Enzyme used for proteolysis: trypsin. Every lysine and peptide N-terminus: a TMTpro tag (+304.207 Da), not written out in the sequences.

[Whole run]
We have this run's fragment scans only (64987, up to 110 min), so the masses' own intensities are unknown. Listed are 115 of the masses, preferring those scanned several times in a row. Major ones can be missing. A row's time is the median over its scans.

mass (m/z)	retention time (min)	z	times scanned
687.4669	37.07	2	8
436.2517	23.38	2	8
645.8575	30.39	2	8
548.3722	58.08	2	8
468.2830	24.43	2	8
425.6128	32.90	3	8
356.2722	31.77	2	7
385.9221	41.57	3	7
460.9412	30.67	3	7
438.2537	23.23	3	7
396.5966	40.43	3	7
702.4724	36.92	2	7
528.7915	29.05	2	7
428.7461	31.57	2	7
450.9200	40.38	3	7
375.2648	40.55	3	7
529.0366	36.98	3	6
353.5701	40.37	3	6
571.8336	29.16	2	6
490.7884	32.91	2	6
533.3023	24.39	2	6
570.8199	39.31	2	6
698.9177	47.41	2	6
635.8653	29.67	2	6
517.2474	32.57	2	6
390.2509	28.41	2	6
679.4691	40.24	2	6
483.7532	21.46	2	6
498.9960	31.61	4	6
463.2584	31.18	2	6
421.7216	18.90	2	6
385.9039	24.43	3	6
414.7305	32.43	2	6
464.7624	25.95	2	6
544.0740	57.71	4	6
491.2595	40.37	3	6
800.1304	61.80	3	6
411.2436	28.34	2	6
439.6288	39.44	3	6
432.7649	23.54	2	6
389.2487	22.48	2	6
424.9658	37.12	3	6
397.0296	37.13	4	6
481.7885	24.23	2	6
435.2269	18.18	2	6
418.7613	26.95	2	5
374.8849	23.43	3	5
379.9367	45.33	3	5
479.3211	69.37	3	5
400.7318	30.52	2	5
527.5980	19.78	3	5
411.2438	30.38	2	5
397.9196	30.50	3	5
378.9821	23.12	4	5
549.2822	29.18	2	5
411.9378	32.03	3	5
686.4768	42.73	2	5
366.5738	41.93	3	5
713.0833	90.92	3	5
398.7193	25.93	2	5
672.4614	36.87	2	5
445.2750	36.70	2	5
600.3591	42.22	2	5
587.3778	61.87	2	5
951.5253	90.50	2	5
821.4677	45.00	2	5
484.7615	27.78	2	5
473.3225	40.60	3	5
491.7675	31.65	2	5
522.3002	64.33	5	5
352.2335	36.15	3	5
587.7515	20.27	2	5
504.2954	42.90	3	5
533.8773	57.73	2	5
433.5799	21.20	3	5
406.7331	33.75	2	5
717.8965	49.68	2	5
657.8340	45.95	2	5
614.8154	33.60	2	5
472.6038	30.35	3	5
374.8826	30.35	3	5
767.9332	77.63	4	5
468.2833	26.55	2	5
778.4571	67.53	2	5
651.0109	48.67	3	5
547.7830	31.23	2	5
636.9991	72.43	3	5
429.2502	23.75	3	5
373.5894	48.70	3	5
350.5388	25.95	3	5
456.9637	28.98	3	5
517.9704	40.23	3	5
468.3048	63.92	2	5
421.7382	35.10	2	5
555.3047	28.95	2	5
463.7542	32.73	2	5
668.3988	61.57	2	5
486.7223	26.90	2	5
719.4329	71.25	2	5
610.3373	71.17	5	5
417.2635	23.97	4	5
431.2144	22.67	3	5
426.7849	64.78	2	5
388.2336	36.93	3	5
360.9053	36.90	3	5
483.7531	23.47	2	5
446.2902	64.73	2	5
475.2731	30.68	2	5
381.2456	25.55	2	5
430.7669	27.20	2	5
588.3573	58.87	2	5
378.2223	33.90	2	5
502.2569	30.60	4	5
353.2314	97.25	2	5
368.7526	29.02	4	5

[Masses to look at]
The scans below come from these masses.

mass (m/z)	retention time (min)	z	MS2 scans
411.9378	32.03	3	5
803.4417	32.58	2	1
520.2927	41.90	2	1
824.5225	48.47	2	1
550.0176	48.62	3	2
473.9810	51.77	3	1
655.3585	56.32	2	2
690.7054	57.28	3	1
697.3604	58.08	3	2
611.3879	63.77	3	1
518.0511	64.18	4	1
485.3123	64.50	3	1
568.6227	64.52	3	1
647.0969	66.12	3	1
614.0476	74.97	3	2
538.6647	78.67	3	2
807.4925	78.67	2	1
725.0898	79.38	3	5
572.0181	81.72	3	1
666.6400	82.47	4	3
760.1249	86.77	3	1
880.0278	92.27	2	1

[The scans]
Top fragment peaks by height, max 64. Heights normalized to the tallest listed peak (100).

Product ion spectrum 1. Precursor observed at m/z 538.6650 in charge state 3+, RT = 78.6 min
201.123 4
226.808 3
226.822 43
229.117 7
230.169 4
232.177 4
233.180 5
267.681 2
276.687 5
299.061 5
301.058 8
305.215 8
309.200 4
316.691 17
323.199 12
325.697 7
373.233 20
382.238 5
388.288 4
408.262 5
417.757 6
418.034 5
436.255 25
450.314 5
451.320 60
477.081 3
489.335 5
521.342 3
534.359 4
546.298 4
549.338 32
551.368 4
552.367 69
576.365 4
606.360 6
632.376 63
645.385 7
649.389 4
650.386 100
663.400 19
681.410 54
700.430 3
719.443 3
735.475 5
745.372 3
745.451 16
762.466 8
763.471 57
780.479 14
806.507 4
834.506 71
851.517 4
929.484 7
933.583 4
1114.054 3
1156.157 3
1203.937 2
Fragment assignments: 451.32 -> y1 +K; 552.37 -> y2 +T; 276.69 -> y2++; 681.41 -> y3 +E; 780.48 -> y4 +V; 851.52 -> y5 +A; 436.26 -> b1 +M; 549.34 -> b2 +L; 650.39 -> b3 +T; 763.47 -> b4 +L; 834.51 -> b5 +A; 933.58 -> b6 +V; 534.36 -> y2-H2O; 267.68 -> y2-H2O++; 663.40 -> y3-H2O; 762.47 -> y4-H2O; 632.38 -> b3-H2O; 408.26 -> a1; 521.34 -> a2; 735.48 -> a4; 806.51 -> a5; 201.12 -> int(VE-CO); 229.12 -> int(VE); 305.22 -> intact tag
Best hit: MLTLAVETK [99%]

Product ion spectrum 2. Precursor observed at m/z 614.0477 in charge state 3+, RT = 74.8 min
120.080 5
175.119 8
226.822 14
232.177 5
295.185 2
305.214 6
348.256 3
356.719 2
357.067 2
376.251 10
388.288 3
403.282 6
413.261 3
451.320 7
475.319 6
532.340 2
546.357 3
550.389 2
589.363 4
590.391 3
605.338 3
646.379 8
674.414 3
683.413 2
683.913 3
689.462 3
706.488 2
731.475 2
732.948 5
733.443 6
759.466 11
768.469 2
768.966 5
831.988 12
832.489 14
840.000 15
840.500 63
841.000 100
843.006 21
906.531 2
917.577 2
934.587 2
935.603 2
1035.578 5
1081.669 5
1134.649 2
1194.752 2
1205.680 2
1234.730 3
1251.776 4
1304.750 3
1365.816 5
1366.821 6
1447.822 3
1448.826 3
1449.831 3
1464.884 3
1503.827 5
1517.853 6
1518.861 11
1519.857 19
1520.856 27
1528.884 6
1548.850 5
Fragment assignments: 175.12 -> y1 +R; 706.49 -> y3 +VK; 403.28 -> y4++ +V; 1081.67 -> y6 +FE; 1194.75 -> y7 +L; 1251.78 -> y8 +G; 1365.82 -> y9 +N; 683.41 -> y9++; 1464.88 -> y10 +V; 732.95 -> y10++; 376.25 -> b1 +A; 475.32 -> b2 +V; 589.36 -> b3 +N; 646.38 -> b4 +G; 759.47 -> b5 +L; 906.53 -> b6 +F; 1035.58 -> b7 +E; 1134.65 -> b8 +V; 590.39 -> y2-NH3; 689.46 -> y3-NH3; 917.58 -> y5-NH3; 348.26 -> a1; 731.48 -> a5; 120.08 -> F immonium; 305.21 -> intact tag; 683.91 -> y9++ isotope; 733.44 -> y10++ isotope; 1366.82 -> y9 isotope
Best hit: AVNGLFEVVKR [99%]

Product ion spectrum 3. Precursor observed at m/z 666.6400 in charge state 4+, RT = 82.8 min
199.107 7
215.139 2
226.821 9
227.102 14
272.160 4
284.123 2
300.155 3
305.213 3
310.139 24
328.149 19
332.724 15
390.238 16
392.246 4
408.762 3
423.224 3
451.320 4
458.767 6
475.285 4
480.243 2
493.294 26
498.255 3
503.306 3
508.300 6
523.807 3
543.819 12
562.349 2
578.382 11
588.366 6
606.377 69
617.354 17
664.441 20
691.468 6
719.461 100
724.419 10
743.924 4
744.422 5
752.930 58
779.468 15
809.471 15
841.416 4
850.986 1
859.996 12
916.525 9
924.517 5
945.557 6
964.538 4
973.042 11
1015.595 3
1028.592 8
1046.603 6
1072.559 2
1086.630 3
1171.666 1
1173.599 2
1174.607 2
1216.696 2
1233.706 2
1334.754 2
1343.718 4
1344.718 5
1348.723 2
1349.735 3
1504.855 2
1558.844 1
Fragment assignments: 451.32 -> y1 +K; 664.44 -> y3 +GR; 332.72 -> y3++; 779.47 -> y4 +N(+0.98); 390.24 -> y4++; 916.53 -> y5 +H; 458.77 -> y5++; 1015.60 -> y6 +V; 508.30 -> y6++; 1086.63 -> y7 +A; 543.82 -> y7++; 1233.71 -> y8 +F; 617.35 -> y8++; 1334.75 -> y9 +T; 724.42 -> y10++ +L; 1504.86 -> y11 +G; 752.93 -> y11++; 809.47 -> y12++ +I; 860.00 -> y13++ +T; 924.52 -> y14++ +E; 973.04 -> y15++ +P; 392.25 -> b1 +S; 493.29 -> b2 +T; 606.38 -> b3 +I; 719.46 -> b4 +L; 945.56 -> b6 +PE; 1046.60 -> b7 +T; 743.92 -> y11-H2O++; 744.42 -> y11-NH3++; 850.99 -> y13-H2O++; 964.54 -> y15-NH3++; 475.29 -> b2-H2O; 588.37 -> b3-H2O; 1028.59 -> b7-H2O; 578.38 -> a3; 691.47 -> a4; 199.11 -> int(PE-CO); 215.14 -> int(TI); 227.10 -> int(PE); 272.16 -> int(TIG); 310.14 -> int(PET-H2O); 328.15 -> int(PET); 498.26 -> int(PETIG); 305.21 -> intact tag
Best hit: STILPETIGLTFAVHN(+0.98)GRK [99%]

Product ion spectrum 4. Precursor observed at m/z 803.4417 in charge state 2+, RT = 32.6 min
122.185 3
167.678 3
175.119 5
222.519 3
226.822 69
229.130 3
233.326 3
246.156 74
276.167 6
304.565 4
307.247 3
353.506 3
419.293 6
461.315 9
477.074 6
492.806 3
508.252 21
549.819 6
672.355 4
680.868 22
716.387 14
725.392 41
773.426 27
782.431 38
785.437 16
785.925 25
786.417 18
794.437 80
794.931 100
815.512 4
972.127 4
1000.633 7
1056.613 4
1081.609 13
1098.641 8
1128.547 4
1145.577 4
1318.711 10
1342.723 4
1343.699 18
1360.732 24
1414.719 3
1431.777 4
Fragment assignments: 175.12 -> y1 +R; 246.16 -> y2 +A; 508.25 -> y4 +FD; 1145.58 -> y10; 461.32 -> b1 +R; 815.51 -> b4 +PTR; 1098.64 -> b7 +PAD; 549.82 -> b7++; 1360.73 -> b9 +FD; 680.87 -> b9++; 1431.78 -> b10 +A; 716.39 -> b10++; 229.13 -> y2-NH3; 1128.55 -> y10-NH3; 1081.61 -> b7-NH3; 1342.72 -> b9-H2O; 1343.70 -> b9-NH3; 672.36 -> b9-NH3++; 794.44 -> p-H2O++; 794.93 -> p-NH3++
Best hit: RPTRPADFDAR [99%]

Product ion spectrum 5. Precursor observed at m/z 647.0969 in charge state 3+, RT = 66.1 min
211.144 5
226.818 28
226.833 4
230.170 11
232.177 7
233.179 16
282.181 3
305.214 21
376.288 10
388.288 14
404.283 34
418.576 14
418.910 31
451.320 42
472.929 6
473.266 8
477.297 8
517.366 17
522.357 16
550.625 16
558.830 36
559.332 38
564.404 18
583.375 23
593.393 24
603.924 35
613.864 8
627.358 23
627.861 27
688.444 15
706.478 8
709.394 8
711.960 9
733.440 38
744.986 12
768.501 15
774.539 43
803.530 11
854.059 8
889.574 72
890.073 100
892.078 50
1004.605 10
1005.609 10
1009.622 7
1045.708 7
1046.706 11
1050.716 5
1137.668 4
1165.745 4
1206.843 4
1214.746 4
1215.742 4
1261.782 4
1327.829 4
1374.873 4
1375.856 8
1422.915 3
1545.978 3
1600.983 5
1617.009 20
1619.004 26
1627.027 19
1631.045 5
Fragment assignments: 451.32 -> y1 +K; 564.40 -> y2 +I; 774.54 -> y4 +PI; 1206.84 -> y5 +K; 603.92 -> y5++; 1422.92 -> y7 +TD; 711.96 -> y7++; 768.50 -> y8++ +I; 404.28 -> b1 +V; 517.37 -> b2 +I; 733.44 -> b4 +TD; 1165.75 -> b5 +K; 583.38 -> b5++; 688.44 -> b7++ +PI; 744.99 -> b8++ +I; 376.29 -> a1; 305.21 -> intact tag
Best hit: VITDKPIIK [99%]

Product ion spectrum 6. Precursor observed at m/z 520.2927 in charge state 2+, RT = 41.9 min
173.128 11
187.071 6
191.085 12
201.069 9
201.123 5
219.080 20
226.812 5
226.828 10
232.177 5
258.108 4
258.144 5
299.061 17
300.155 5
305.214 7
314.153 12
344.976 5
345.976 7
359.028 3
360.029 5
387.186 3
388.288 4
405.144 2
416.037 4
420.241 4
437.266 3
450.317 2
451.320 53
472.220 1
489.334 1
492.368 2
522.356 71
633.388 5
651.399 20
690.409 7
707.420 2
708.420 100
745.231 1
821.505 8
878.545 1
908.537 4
Fragment assignments: none
Best hit: no peptide assigned

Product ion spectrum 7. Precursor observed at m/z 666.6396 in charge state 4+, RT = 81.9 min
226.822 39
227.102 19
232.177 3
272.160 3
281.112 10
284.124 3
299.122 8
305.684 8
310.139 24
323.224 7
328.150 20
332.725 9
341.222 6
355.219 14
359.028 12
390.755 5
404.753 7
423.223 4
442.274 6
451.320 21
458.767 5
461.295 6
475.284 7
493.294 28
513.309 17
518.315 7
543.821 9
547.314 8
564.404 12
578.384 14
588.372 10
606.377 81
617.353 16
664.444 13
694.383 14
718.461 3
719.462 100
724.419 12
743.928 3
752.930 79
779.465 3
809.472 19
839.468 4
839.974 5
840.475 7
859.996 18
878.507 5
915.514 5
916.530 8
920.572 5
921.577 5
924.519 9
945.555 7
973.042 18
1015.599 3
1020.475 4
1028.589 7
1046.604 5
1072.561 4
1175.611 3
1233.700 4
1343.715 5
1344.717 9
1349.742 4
The same precursor as scan 3. The peaks in common include scan 3's y8, y8++, y10++, y11++, y12++, y13++, y14++ and y15++.
Fragment assignments: 451.32 -> y1 +K; 664.44 -> y3 +GR; 332.73 -> y3++; 779.47 -> y4 +N(+0.98); 916.53 -> y5 +H; 458.77 -> y5++; 1015.60 -> y6 +V; 543.82 -> y7++ +A; 1233.70 -> y8 +F; 617.35 -> y8++; 724.42 -> y10++ +LT; 752.93 -> y11++ +G; 809.47 -> y12++ +I; 860.00 -> y13++ +T; 924.52 -> y14++ +E; 973.04 -> y15++ +P; 493.29 -> b2 +ST; 606.38 -> b3 +I; 719.46 -> b4 +L; 945.56 -> b6 +PE; 1046.60 -> b7 +T; 743.93 -> y11-H2O++; 915.51 -> y14-H2O++; 475.28 -> b2-H2O; 588.37 -> b3-H2O; 1028.59 -> b7-H2O; 578.38 -> a3; 227.10 -> int(PE); 272.16 -> int(TIG); 310.14 -> int(PET-H2O); 328.15 -> int(PET)
Best hit: STILPETIGLTFAVHN(+0.98)GRK [99%]

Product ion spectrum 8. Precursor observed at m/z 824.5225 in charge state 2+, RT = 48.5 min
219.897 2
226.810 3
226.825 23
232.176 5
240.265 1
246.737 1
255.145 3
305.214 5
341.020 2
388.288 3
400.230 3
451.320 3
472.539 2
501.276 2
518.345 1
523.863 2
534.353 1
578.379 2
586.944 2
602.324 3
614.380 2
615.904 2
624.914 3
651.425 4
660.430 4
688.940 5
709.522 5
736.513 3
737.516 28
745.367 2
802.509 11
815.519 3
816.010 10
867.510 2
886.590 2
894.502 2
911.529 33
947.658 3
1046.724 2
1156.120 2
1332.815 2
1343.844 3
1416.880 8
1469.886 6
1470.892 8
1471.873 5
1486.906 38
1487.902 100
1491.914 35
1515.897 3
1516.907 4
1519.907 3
Fragment assignments: 400.23 -> y4; 501.28 -> y5 +T; 602.32 -> y6 +T; 911.53 -> y9 +PLV; 737.52 -> b1 +K; 947.66 -> b3 +PL; 1046.72 -> b4 +V; 624.91 -> b6++ +TT; 660.43 -> b7++ +A; 688.94 -> b8++ +G; 255.15 -> y2-NH3; 894.50 -> y9-NH3; 615.90 -> b6-H2O++; 651.43 -> b7-H2O++; 709.52 -> a1; 815.52 -> p-H2O++; 816.01 -> p-NH3++; 305.21 -> intact tag
Best hit: KPLVTTAGPR [99%]

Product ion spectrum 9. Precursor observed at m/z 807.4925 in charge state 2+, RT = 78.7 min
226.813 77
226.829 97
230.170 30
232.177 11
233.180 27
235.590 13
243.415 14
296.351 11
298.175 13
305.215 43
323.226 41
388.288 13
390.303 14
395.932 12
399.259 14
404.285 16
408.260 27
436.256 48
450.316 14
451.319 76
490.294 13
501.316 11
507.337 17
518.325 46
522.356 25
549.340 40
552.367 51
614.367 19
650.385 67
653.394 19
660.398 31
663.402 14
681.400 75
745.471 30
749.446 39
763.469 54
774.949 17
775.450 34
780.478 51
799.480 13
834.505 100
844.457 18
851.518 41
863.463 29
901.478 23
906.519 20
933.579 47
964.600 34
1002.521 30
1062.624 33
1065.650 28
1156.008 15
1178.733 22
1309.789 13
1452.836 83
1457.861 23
The same neutral mass as scan 1, at another charge and at about the same time. The peaks in common include that scan's b3, b4, b5, b6, y1, y2, y4 and y5.
Fragment assignments: 451.32 -> y1 +K; 552.37 -> y2 +T; 780.48 -> y4 +VE; 851.52 -> y5 +A; 964.60 -> y6 +L; 1065.65 -> y7 +T; 1178.73 -> y8 +L; 436.26 -> b1 +M; 549.34 -> b2 +L; 650.39 -> b3 +T; 763.47 -> b4 +L; 834.51 -> b5 +A; 933.58 -> b6 +V; 1062.62 -> b7 +E; 663.40 -> y3-H2O; 745.47 -> b4-H2O; 408.26 -> a1; 399.26 -> int(LTLA); 305.22 -> intact tag
Best hit: MLTLAVETK [99%]

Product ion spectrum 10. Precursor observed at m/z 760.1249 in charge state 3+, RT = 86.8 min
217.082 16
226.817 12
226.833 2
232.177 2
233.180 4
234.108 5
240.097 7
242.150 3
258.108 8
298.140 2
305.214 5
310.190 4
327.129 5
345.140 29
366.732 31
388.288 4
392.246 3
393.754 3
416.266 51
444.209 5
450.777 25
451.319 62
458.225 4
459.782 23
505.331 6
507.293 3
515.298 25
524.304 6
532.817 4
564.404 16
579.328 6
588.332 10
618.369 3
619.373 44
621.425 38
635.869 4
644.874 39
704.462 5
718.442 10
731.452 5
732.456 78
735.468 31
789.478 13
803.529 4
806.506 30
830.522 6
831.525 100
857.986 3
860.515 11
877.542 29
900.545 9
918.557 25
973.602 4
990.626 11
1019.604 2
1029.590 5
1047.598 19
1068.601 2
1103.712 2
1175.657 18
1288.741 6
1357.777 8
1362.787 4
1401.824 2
Fragment assignments: 451.32 -> y1 +K; 564.40 -> y2 +L; 621.43 -> y3 +G; 735.47 -> y4 +N; 806.51 -> y5 +A; 877.54 -> y6 +A; 990.63 -> y7 +L; 1103.71 -> y8 +L; 392.25 -> b1 +S; 505.33 -> b2 +L; 619.37 -> b3 +N; 732.46 -> b4 +L; 831.53 -> b5 +V; 918.56 -> b6 +S; 1047.60 -> b7 +E; 1175.66 -> b8 +Q; 1288.74 -> b9 +L; 1401.82 -> b10 +L; 718.44 -> y4-NH3; 789.48 -> y5-NH3; 860.52 -> y6-NH3; 973.60 -> y7-NH3; 900.55 -> b6-H2O; 1029.59 -> b7-H2O; 704.46 -> a4; 803.53 -> a5; 1019.60 -> a7; 217.08 -> int(SE); 240.10 -> int(EQ-H2O); 242.15 -> int(QL); 258.11 -> int(EQ); 327.13 -> int(SEQ-H2O); 345.14 -> int(SEQ); 444.21 -> int(VSEQ); 458.23 -> int(SEQL); 305.21 -> intact tag
Best hit: SLNLVSEQLLAANGLK [99%]

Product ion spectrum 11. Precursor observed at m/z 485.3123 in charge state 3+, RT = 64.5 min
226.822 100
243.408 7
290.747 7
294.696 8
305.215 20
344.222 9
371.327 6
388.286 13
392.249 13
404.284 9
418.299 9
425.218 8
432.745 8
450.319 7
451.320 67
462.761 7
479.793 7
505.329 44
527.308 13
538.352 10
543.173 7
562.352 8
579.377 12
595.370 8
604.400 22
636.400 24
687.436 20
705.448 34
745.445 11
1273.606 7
Fragment assignments: 451.32 -> y1 +K; 579.38 -> y2 +Q; 636.40 -> y3 +G; 392.25 -> b1 +S; 505.33 -> b2 +L; 604.40 -> b3 +V; 705.45 -> b4 +T; 562.35 -> y2-NH3; 687.44 -> b4-H2O; 305.22 -> intact tag
Best hit: SLVTLGQK [98%]

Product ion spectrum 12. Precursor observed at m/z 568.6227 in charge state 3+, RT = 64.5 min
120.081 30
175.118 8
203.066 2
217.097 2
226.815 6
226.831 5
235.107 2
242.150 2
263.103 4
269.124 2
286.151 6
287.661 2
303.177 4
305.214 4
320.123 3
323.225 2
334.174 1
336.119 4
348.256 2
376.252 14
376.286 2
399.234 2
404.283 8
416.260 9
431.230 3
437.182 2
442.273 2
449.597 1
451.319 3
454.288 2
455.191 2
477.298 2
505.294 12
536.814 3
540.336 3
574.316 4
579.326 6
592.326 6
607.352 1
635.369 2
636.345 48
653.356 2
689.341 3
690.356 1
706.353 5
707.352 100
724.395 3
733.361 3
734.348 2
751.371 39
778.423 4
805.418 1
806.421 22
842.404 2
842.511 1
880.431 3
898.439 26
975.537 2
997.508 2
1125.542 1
Fragment assignments: 175.12 -> y1 +R; 303.18 -> y2 +Q; 416.26 -> y3 +I; 579.33 -> y4 +Y; 636.35 -> y5 +G; 751.37 -> y6 +N(+0.98); 898.44 -> y7 +F; 997.51 -> y8 +V; 376.25 -> b1 +A; 505.29 -> b2 +E; 592.33 -> b3 +S; 707.35 -> b4 +D; 806.42 -> b5 +V; 1125.54 -> b8 +FN(+0.98)G; 286.15 -> y2-NH3; 399.23 -> y3-NH3; 734.35 -> y6-NH3; 574.32 -> b3-H2O; 689.34 -> b4-H2O; 348.26 -> a1; 477.30 -> a2; 778.42 -> a5; 203.07 -> int(SD); 235.11 -> int(FN(+0.98)-CO); 242.15 -> int(IQ); 263.10 -> int(FN(+0.98)); 320.12 -> int(FN(+0.98)G); 334.17 -> int(GYI); 336.12 -> int(N(+0.98)GY); 120.08 -> F immonium; 305.21 -> intact tag
Best hit: AESDVFN(+0.98)GYIQR [99%]

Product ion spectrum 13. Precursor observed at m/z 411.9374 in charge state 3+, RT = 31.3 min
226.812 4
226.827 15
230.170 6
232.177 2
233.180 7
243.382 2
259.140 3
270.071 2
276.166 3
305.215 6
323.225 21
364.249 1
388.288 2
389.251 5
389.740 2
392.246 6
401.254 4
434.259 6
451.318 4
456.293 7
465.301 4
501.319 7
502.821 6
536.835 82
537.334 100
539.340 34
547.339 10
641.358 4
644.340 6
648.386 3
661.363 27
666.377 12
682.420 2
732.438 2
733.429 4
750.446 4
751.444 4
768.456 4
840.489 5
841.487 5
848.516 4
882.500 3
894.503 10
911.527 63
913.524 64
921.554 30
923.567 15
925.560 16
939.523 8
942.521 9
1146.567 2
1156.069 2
Fragment assignments: none
Best hit: no peptide assigned

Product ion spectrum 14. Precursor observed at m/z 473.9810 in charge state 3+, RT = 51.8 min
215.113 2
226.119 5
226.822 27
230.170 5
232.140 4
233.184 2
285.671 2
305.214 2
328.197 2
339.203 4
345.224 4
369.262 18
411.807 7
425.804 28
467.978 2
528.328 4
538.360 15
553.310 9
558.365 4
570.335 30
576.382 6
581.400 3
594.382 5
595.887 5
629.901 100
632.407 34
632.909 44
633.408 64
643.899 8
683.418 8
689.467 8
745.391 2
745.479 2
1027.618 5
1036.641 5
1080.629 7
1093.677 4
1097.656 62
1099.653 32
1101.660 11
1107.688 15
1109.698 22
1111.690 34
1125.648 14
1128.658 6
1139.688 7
Fragment assignments: 232.14 -> y2 +GR; 345.22 -> y3 +I; 570.34 -> y5 +PQ; 285.67 -> y5++; 683.42 -> y6 +I; 369.26 -> b1++ +K; 425.80 -> b2++ +I; 538.36 -> b4++ +PQ; 215.11 -> y2-NH3; 328.20 -> y3-NH3; 553.31 -> y5-NH3; 467.98 -> p-H2O+++; 305.21 -> intact tag
Best hit: KIPQIGR [65%]; or KIPQLGR [30%]
These differ only by I and L, which have the same mass.

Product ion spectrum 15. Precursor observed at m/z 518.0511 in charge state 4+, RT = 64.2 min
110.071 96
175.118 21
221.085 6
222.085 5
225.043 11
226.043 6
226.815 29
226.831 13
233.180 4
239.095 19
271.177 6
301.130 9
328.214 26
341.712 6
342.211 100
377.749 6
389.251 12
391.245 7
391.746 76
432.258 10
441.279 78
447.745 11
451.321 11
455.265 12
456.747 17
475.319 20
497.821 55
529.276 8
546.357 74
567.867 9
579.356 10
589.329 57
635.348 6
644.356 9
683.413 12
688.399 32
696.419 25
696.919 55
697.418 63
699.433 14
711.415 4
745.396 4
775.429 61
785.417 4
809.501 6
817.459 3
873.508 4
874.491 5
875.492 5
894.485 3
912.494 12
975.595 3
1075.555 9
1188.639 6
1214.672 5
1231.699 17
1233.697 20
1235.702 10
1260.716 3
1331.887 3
Fragment assignments: 175.12 -> y1 +R; 389.25 -> y3 +TL; 589.33 -> y5 +AE; 688.40 -> y6 +V; 775.43 -> y7 +S; 912.49 -> y8 +H; 456.75 -> y8++; 1075.56 -> y9 +Y; 1188.64 -> y10 +L; 644.36 -> y11++ +V; 475.32 -> b2 +LG; 546.36 -> b3 +A; 683.41 -> b4 +H; 342.21 -> b4++; 391.75 -> b5++ +V; 441.28 -> b6++ +V; 497.82 -> b7++ +L; 579.36 -> b8++ +Y; 432.26 -> b9+++ +H; 271.18 -> y2-NH3; 894.49 -> y8-H2O; 447.75 -> y8-H2O++; 529.28 -> y9-H2O++; 635.35 -> y11-H2O++; 301.13 -> int(YH); 110.07 -> H immonium
Best hit: LGAHVVLYHSVAETLR [99%]

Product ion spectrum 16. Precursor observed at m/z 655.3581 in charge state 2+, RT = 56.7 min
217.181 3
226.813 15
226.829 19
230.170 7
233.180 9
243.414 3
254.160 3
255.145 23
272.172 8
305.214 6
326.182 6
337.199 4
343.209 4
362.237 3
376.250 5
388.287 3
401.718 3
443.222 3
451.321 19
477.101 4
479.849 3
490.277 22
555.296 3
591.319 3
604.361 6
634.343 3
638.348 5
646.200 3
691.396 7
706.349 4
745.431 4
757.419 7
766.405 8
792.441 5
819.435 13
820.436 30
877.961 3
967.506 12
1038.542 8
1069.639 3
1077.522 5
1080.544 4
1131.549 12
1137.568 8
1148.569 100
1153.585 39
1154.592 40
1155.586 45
Fragment assignments: 591.32 -> y5; 706.35 -> y6 +D; 819.44 -> y7 +L; 362.24 -> b1 +G; 604.36 -> b3 +EL; 305.21 -> intact tag
Best hit: GELDVGLM(+15.99)R [45%]

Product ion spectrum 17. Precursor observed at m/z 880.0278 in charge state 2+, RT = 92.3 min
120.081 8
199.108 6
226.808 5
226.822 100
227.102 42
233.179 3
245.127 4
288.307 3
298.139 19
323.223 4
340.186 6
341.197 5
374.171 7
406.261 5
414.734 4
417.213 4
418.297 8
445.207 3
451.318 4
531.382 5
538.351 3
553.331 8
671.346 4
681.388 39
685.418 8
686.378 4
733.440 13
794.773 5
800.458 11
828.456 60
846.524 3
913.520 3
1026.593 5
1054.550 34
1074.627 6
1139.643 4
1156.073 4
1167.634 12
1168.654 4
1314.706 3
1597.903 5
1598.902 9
Fragment assignments: 451.32 -> y1 +K; 538.35 -> y2 +S; 685.42 -> y3 +F; 418.30 -> b1 +I; 531.38 -> b2 +I; 733.44 -> b4 +SD; 846.52 -> b5 +I; 1074.63 -> b7 +LD; 120.08 -> F immonium
Best hit: IISDILDFSK [90%]

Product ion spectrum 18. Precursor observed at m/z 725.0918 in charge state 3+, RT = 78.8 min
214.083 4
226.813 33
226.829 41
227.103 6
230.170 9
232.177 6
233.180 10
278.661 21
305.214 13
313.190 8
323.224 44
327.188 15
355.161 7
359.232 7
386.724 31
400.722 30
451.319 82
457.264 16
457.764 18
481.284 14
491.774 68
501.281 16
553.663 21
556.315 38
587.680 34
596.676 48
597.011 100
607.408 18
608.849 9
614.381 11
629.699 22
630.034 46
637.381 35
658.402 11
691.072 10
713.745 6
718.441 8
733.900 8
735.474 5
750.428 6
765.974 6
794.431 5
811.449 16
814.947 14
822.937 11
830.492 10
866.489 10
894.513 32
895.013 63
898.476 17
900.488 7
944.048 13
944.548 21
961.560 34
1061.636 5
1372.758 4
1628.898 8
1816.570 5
Fragment assignments: 451.32 -> y1 +K; 607.41 -> y3 +GV; 735.47 -> y4 +Q; 961.56 -> y6 +PE; 481.28 -> y6++; 556.32 -> b2 +HN; 278.66 -> b2++; 327.19 -> b3++ +P; 400.72 -> b4++ +F; 457.26 -> b5++ +L; 718.44 -> y4-NH3; 491.77 -> b6-H2O++; 355.16 -> int(PEQ); 305.21 -> intact tag; 457.76 -> b5++ isotope
Best hit: HNPFLSLVPEQGVK [99%]

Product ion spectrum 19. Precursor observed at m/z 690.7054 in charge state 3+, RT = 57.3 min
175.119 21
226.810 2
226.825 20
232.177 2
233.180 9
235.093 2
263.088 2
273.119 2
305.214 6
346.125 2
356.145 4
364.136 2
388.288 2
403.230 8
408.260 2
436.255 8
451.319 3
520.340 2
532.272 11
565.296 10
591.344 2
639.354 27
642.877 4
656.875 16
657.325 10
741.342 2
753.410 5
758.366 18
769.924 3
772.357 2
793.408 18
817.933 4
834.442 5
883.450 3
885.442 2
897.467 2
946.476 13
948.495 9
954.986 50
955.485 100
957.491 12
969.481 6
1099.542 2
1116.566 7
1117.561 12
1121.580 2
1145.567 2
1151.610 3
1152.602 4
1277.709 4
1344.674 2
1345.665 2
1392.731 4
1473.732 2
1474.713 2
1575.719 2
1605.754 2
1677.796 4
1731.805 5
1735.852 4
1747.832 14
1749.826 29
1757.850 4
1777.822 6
Fragment assignments: 175.12 -> y1 +R; 403.23 -> y3 +LD; 532.27 -> y4 +E; 758.37 -> y6 +PE; 1277.71 -> y8 +SK; 639.35 -> y8++; 1392.73 -> y9 +D; 753.41 -> y10++ +I; 817.93 -> y11++ +Q(+0.98); 436.26 -> b1 +M; 565.30 -> b2 +Q(+0.98); 793.41 -> b4 +ID; 656.88 -> b6++ +SK; 769.92 -> b8++ +PE; 834.44 -> b9++ +E; 948.50 -> b11++ +LD; 273.12 -> y2-NH3; 741.34 -> y6-NH3; 408.26 -> a1; 356.15 -> int(PEE); 305.21 -> intact tag
Best hit: MQ(+0.98)IDSKPEELDR [99%]

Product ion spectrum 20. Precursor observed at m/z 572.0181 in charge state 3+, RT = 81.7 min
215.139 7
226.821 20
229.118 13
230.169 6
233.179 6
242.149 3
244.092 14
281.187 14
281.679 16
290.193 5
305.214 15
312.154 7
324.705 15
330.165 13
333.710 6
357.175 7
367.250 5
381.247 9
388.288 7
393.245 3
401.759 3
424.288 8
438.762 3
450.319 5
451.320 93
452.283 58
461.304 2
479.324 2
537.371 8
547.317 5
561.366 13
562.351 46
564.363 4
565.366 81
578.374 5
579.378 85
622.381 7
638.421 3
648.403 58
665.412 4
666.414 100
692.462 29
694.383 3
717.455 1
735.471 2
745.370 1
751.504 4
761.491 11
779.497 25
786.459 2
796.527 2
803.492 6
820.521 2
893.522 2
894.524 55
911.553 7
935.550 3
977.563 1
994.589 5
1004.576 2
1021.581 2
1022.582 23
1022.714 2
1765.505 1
Fragment assignments: 451.32 -> y1 +K; 579.38 -> y2 +Q; 290.19 -> y2++; 692.46 -> y3 +L; 820.52 -> y4 +Q; 935.55 -> y5 +D; 452.28 -> b1 +F; 565.37 -> b2 +I; 666.41 -> b3 +T; 779.50 -> b4 +L; 894.52 -> b5 +D; 1022.58 -> b6 +Q; 561.37 -> y2-H2O; 562.35 -> y2-NH3; 281.68 -> y2-NH3++; 803.49 -> y4-NH3; 648.40 -> b3-H2O; 761.49 -> b4-H2O; 1004.58 -> b6-H2O; 424.29 -> a1; 537.37 -> a2; 638.42 -> a3; 751.50 -> a4; 994.59 -> a6; 215.14 -> int(IT); 229.12 -> int(LD); 242.15 -> int(QL); 244.09 -> int(DQ); 312.15 -> int(TLD-H2O); 330.17 -> int(TLD); 357.18 -> int(LDQ); 305.21 -> intact tag
Best hit: FITLDQLQK [99%]

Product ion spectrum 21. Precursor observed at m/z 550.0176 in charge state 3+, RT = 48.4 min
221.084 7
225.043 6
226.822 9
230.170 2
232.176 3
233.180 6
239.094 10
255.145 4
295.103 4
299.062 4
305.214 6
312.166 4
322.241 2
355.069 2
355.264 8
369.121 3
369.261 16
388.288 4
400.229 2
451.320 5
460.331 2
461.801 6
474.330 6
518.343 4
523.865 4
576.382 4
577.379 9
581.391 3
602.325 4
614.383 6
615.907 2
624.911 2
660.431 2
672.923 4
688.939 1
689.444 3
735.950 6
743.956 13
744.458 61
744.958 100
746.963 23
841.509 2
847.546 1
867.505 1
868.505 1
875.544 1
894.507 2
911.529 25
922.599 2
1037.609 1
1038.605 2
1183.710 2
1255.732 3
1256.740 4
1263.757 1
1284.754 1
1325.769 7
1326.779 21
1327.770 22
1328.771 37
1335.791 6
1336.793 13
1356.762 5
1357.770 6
The same neutral mass as scan 8, in a different charge state and at about the same time. The peaks in common include that scan's b6++, b7++, b8++, y4, y6 and y9.
Fragment assignments: 400.23 -> y4; 602.33 -> y6 +TT; 911.53 -> y9 +PLV; 369.26 -> b1++ +K; 474.33 -> b3++ +PL; 523.87 -> b4++ +V; 624.91 -> b6++ +TT; 660.43 -> b7++ +A; 688.94 -> b8++ +G; 255.15 -> y2-NH3; 312.17 -> y3-NH3; 894.51 -> y9-NH3; 615.91 -> b6-H2O++; 305.21 -> intact tag
Best hit: KPLVTTAGPR [90%]

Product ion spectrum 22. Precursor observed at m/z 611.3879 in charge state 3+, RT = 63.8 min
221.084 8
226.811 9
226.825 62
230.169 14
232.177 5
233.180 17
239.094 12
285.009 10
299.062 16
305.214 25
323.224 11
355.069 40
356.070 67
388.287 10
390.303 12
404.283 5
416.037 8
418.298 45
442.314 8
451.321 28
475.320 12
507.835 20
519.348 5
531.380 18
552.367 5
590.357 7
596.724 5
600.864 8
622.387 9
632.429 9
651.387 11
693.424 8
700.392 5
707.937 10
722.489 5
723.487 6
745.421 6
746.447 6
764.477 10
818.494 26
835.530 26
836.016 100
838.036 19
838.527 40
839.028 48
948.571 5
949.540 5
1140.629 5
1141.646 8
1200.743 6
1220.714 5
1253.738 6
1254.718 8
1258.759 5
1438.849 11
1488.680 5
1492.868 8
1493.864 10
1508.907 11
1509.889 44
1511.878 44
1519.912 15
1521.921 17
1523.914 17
Fragment assignments: 451.32 -> y1 +K; 442.31 -> y2++ +K; 507.84 -> y3++ +M; 1200.74 -> y5 +AD; 600.86 -> y5++; 651.39 -> y6++ +T; 707.94 -> y7++ +I; 418.30 -> b1 +L; 531.38 -> b2 +I; 632.43 -> b3 +T; 818.49 -> b5 +AD; 949.54 -> b6 +M; 390.30 -> a1; 305.21 -> intact tag
Best hit: LITADMKK [99%]

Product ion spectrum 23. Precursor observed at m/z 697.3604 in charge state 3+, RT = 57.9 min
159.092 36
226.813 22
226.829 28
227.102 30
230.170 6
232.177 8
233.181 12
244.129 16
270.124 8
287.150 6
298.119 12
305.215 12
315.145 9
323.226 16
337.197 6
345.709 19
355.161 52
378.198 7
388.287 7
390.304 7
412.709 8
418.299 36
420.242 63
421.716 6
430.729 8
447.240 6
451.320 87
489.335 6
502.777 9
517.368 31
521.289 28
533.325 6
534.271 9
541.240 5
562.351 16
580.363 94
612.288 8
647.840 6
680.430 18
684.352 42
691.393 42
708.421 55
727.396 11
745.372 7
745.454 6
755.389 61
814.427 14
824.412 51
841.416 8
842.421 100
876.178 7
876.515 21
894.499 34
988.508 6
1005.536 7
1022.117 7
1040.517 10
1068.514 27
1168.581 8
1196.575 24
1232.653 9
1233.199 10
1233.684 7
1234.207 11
Fragment assignments: 451.32 -> y1 +K; 580.36 -> y2 +E; 708.42 -> y3 +Q; 894.50 -> y4 +W; 420.24 -> b1 +N(+0.98); 521.29 -> b2 +T; 684.35 -> b3 +Y; 755.39 -> b4 +A; 842.42 -> b5 +S; 1068.51 -> b7 +PE; 1196.58 -> b8 +Q; 562.35 -> y2-H2O; 691.39 -> y3-NH3; 345.71 -> y3-H2O++; 1005.54 -> y5-NH3; 502.78 -> y5-H2O++; 824.41 -> b5-H2O; 727.40 -> a4; 814.43 -> a5; 1040.52 -> a7; 1168.58 -> a8; 227.10 -> int(PE); 287.15 -> int(QW-CO); 315.15 -> int(QW); 355.16 -> int(PEQ); 541.24 -> int(PEQW); 159.09 -> W immonium; 305.22 -> intact tag
Best hit: N(+0.98)TYASPEQWQEK [99%]

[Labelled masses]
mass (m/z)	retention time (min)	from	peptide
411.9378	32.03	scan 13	not assigned
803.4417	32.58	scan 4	RPTRPADFDAR
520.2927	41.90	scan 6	not assigned
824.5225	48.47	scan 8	KPLVTTAGPR
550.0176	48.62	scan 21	KPLVTTAGPR
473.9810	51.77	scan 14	KIPQIGR (I or L uncertain)
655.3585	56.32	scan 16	GELDVGLM(+15.99)R (only a guess)
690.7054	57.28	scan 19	MQ(+0.98)IDSKPEELDR
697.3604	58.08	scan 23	N(+0.98)TYASPEQWQEK
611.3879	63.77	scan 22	LITADMKK
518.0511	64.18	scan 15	LGAHVVLYHSVAETLR
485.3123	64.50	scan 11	SLVTLGQK
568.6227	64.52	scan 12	AESDVFN(+0.98)GYIQR
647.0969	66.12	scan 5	VITDKPIIK
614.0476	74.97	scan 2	AVNGLFEVVKR
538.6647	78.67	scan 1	MLTLAVETK
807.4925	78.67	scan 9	MLTLAVETK
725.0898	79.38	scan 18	HNPFLSLVPEQGVK
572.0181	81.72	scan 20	FITLDQLQK
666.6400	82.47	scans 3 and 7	STILPETIGLTFAVHN(+0.98)GRK
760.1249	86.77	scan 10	SLNLVSEQLLAANGLK
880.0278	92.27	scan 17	IISDILDFSK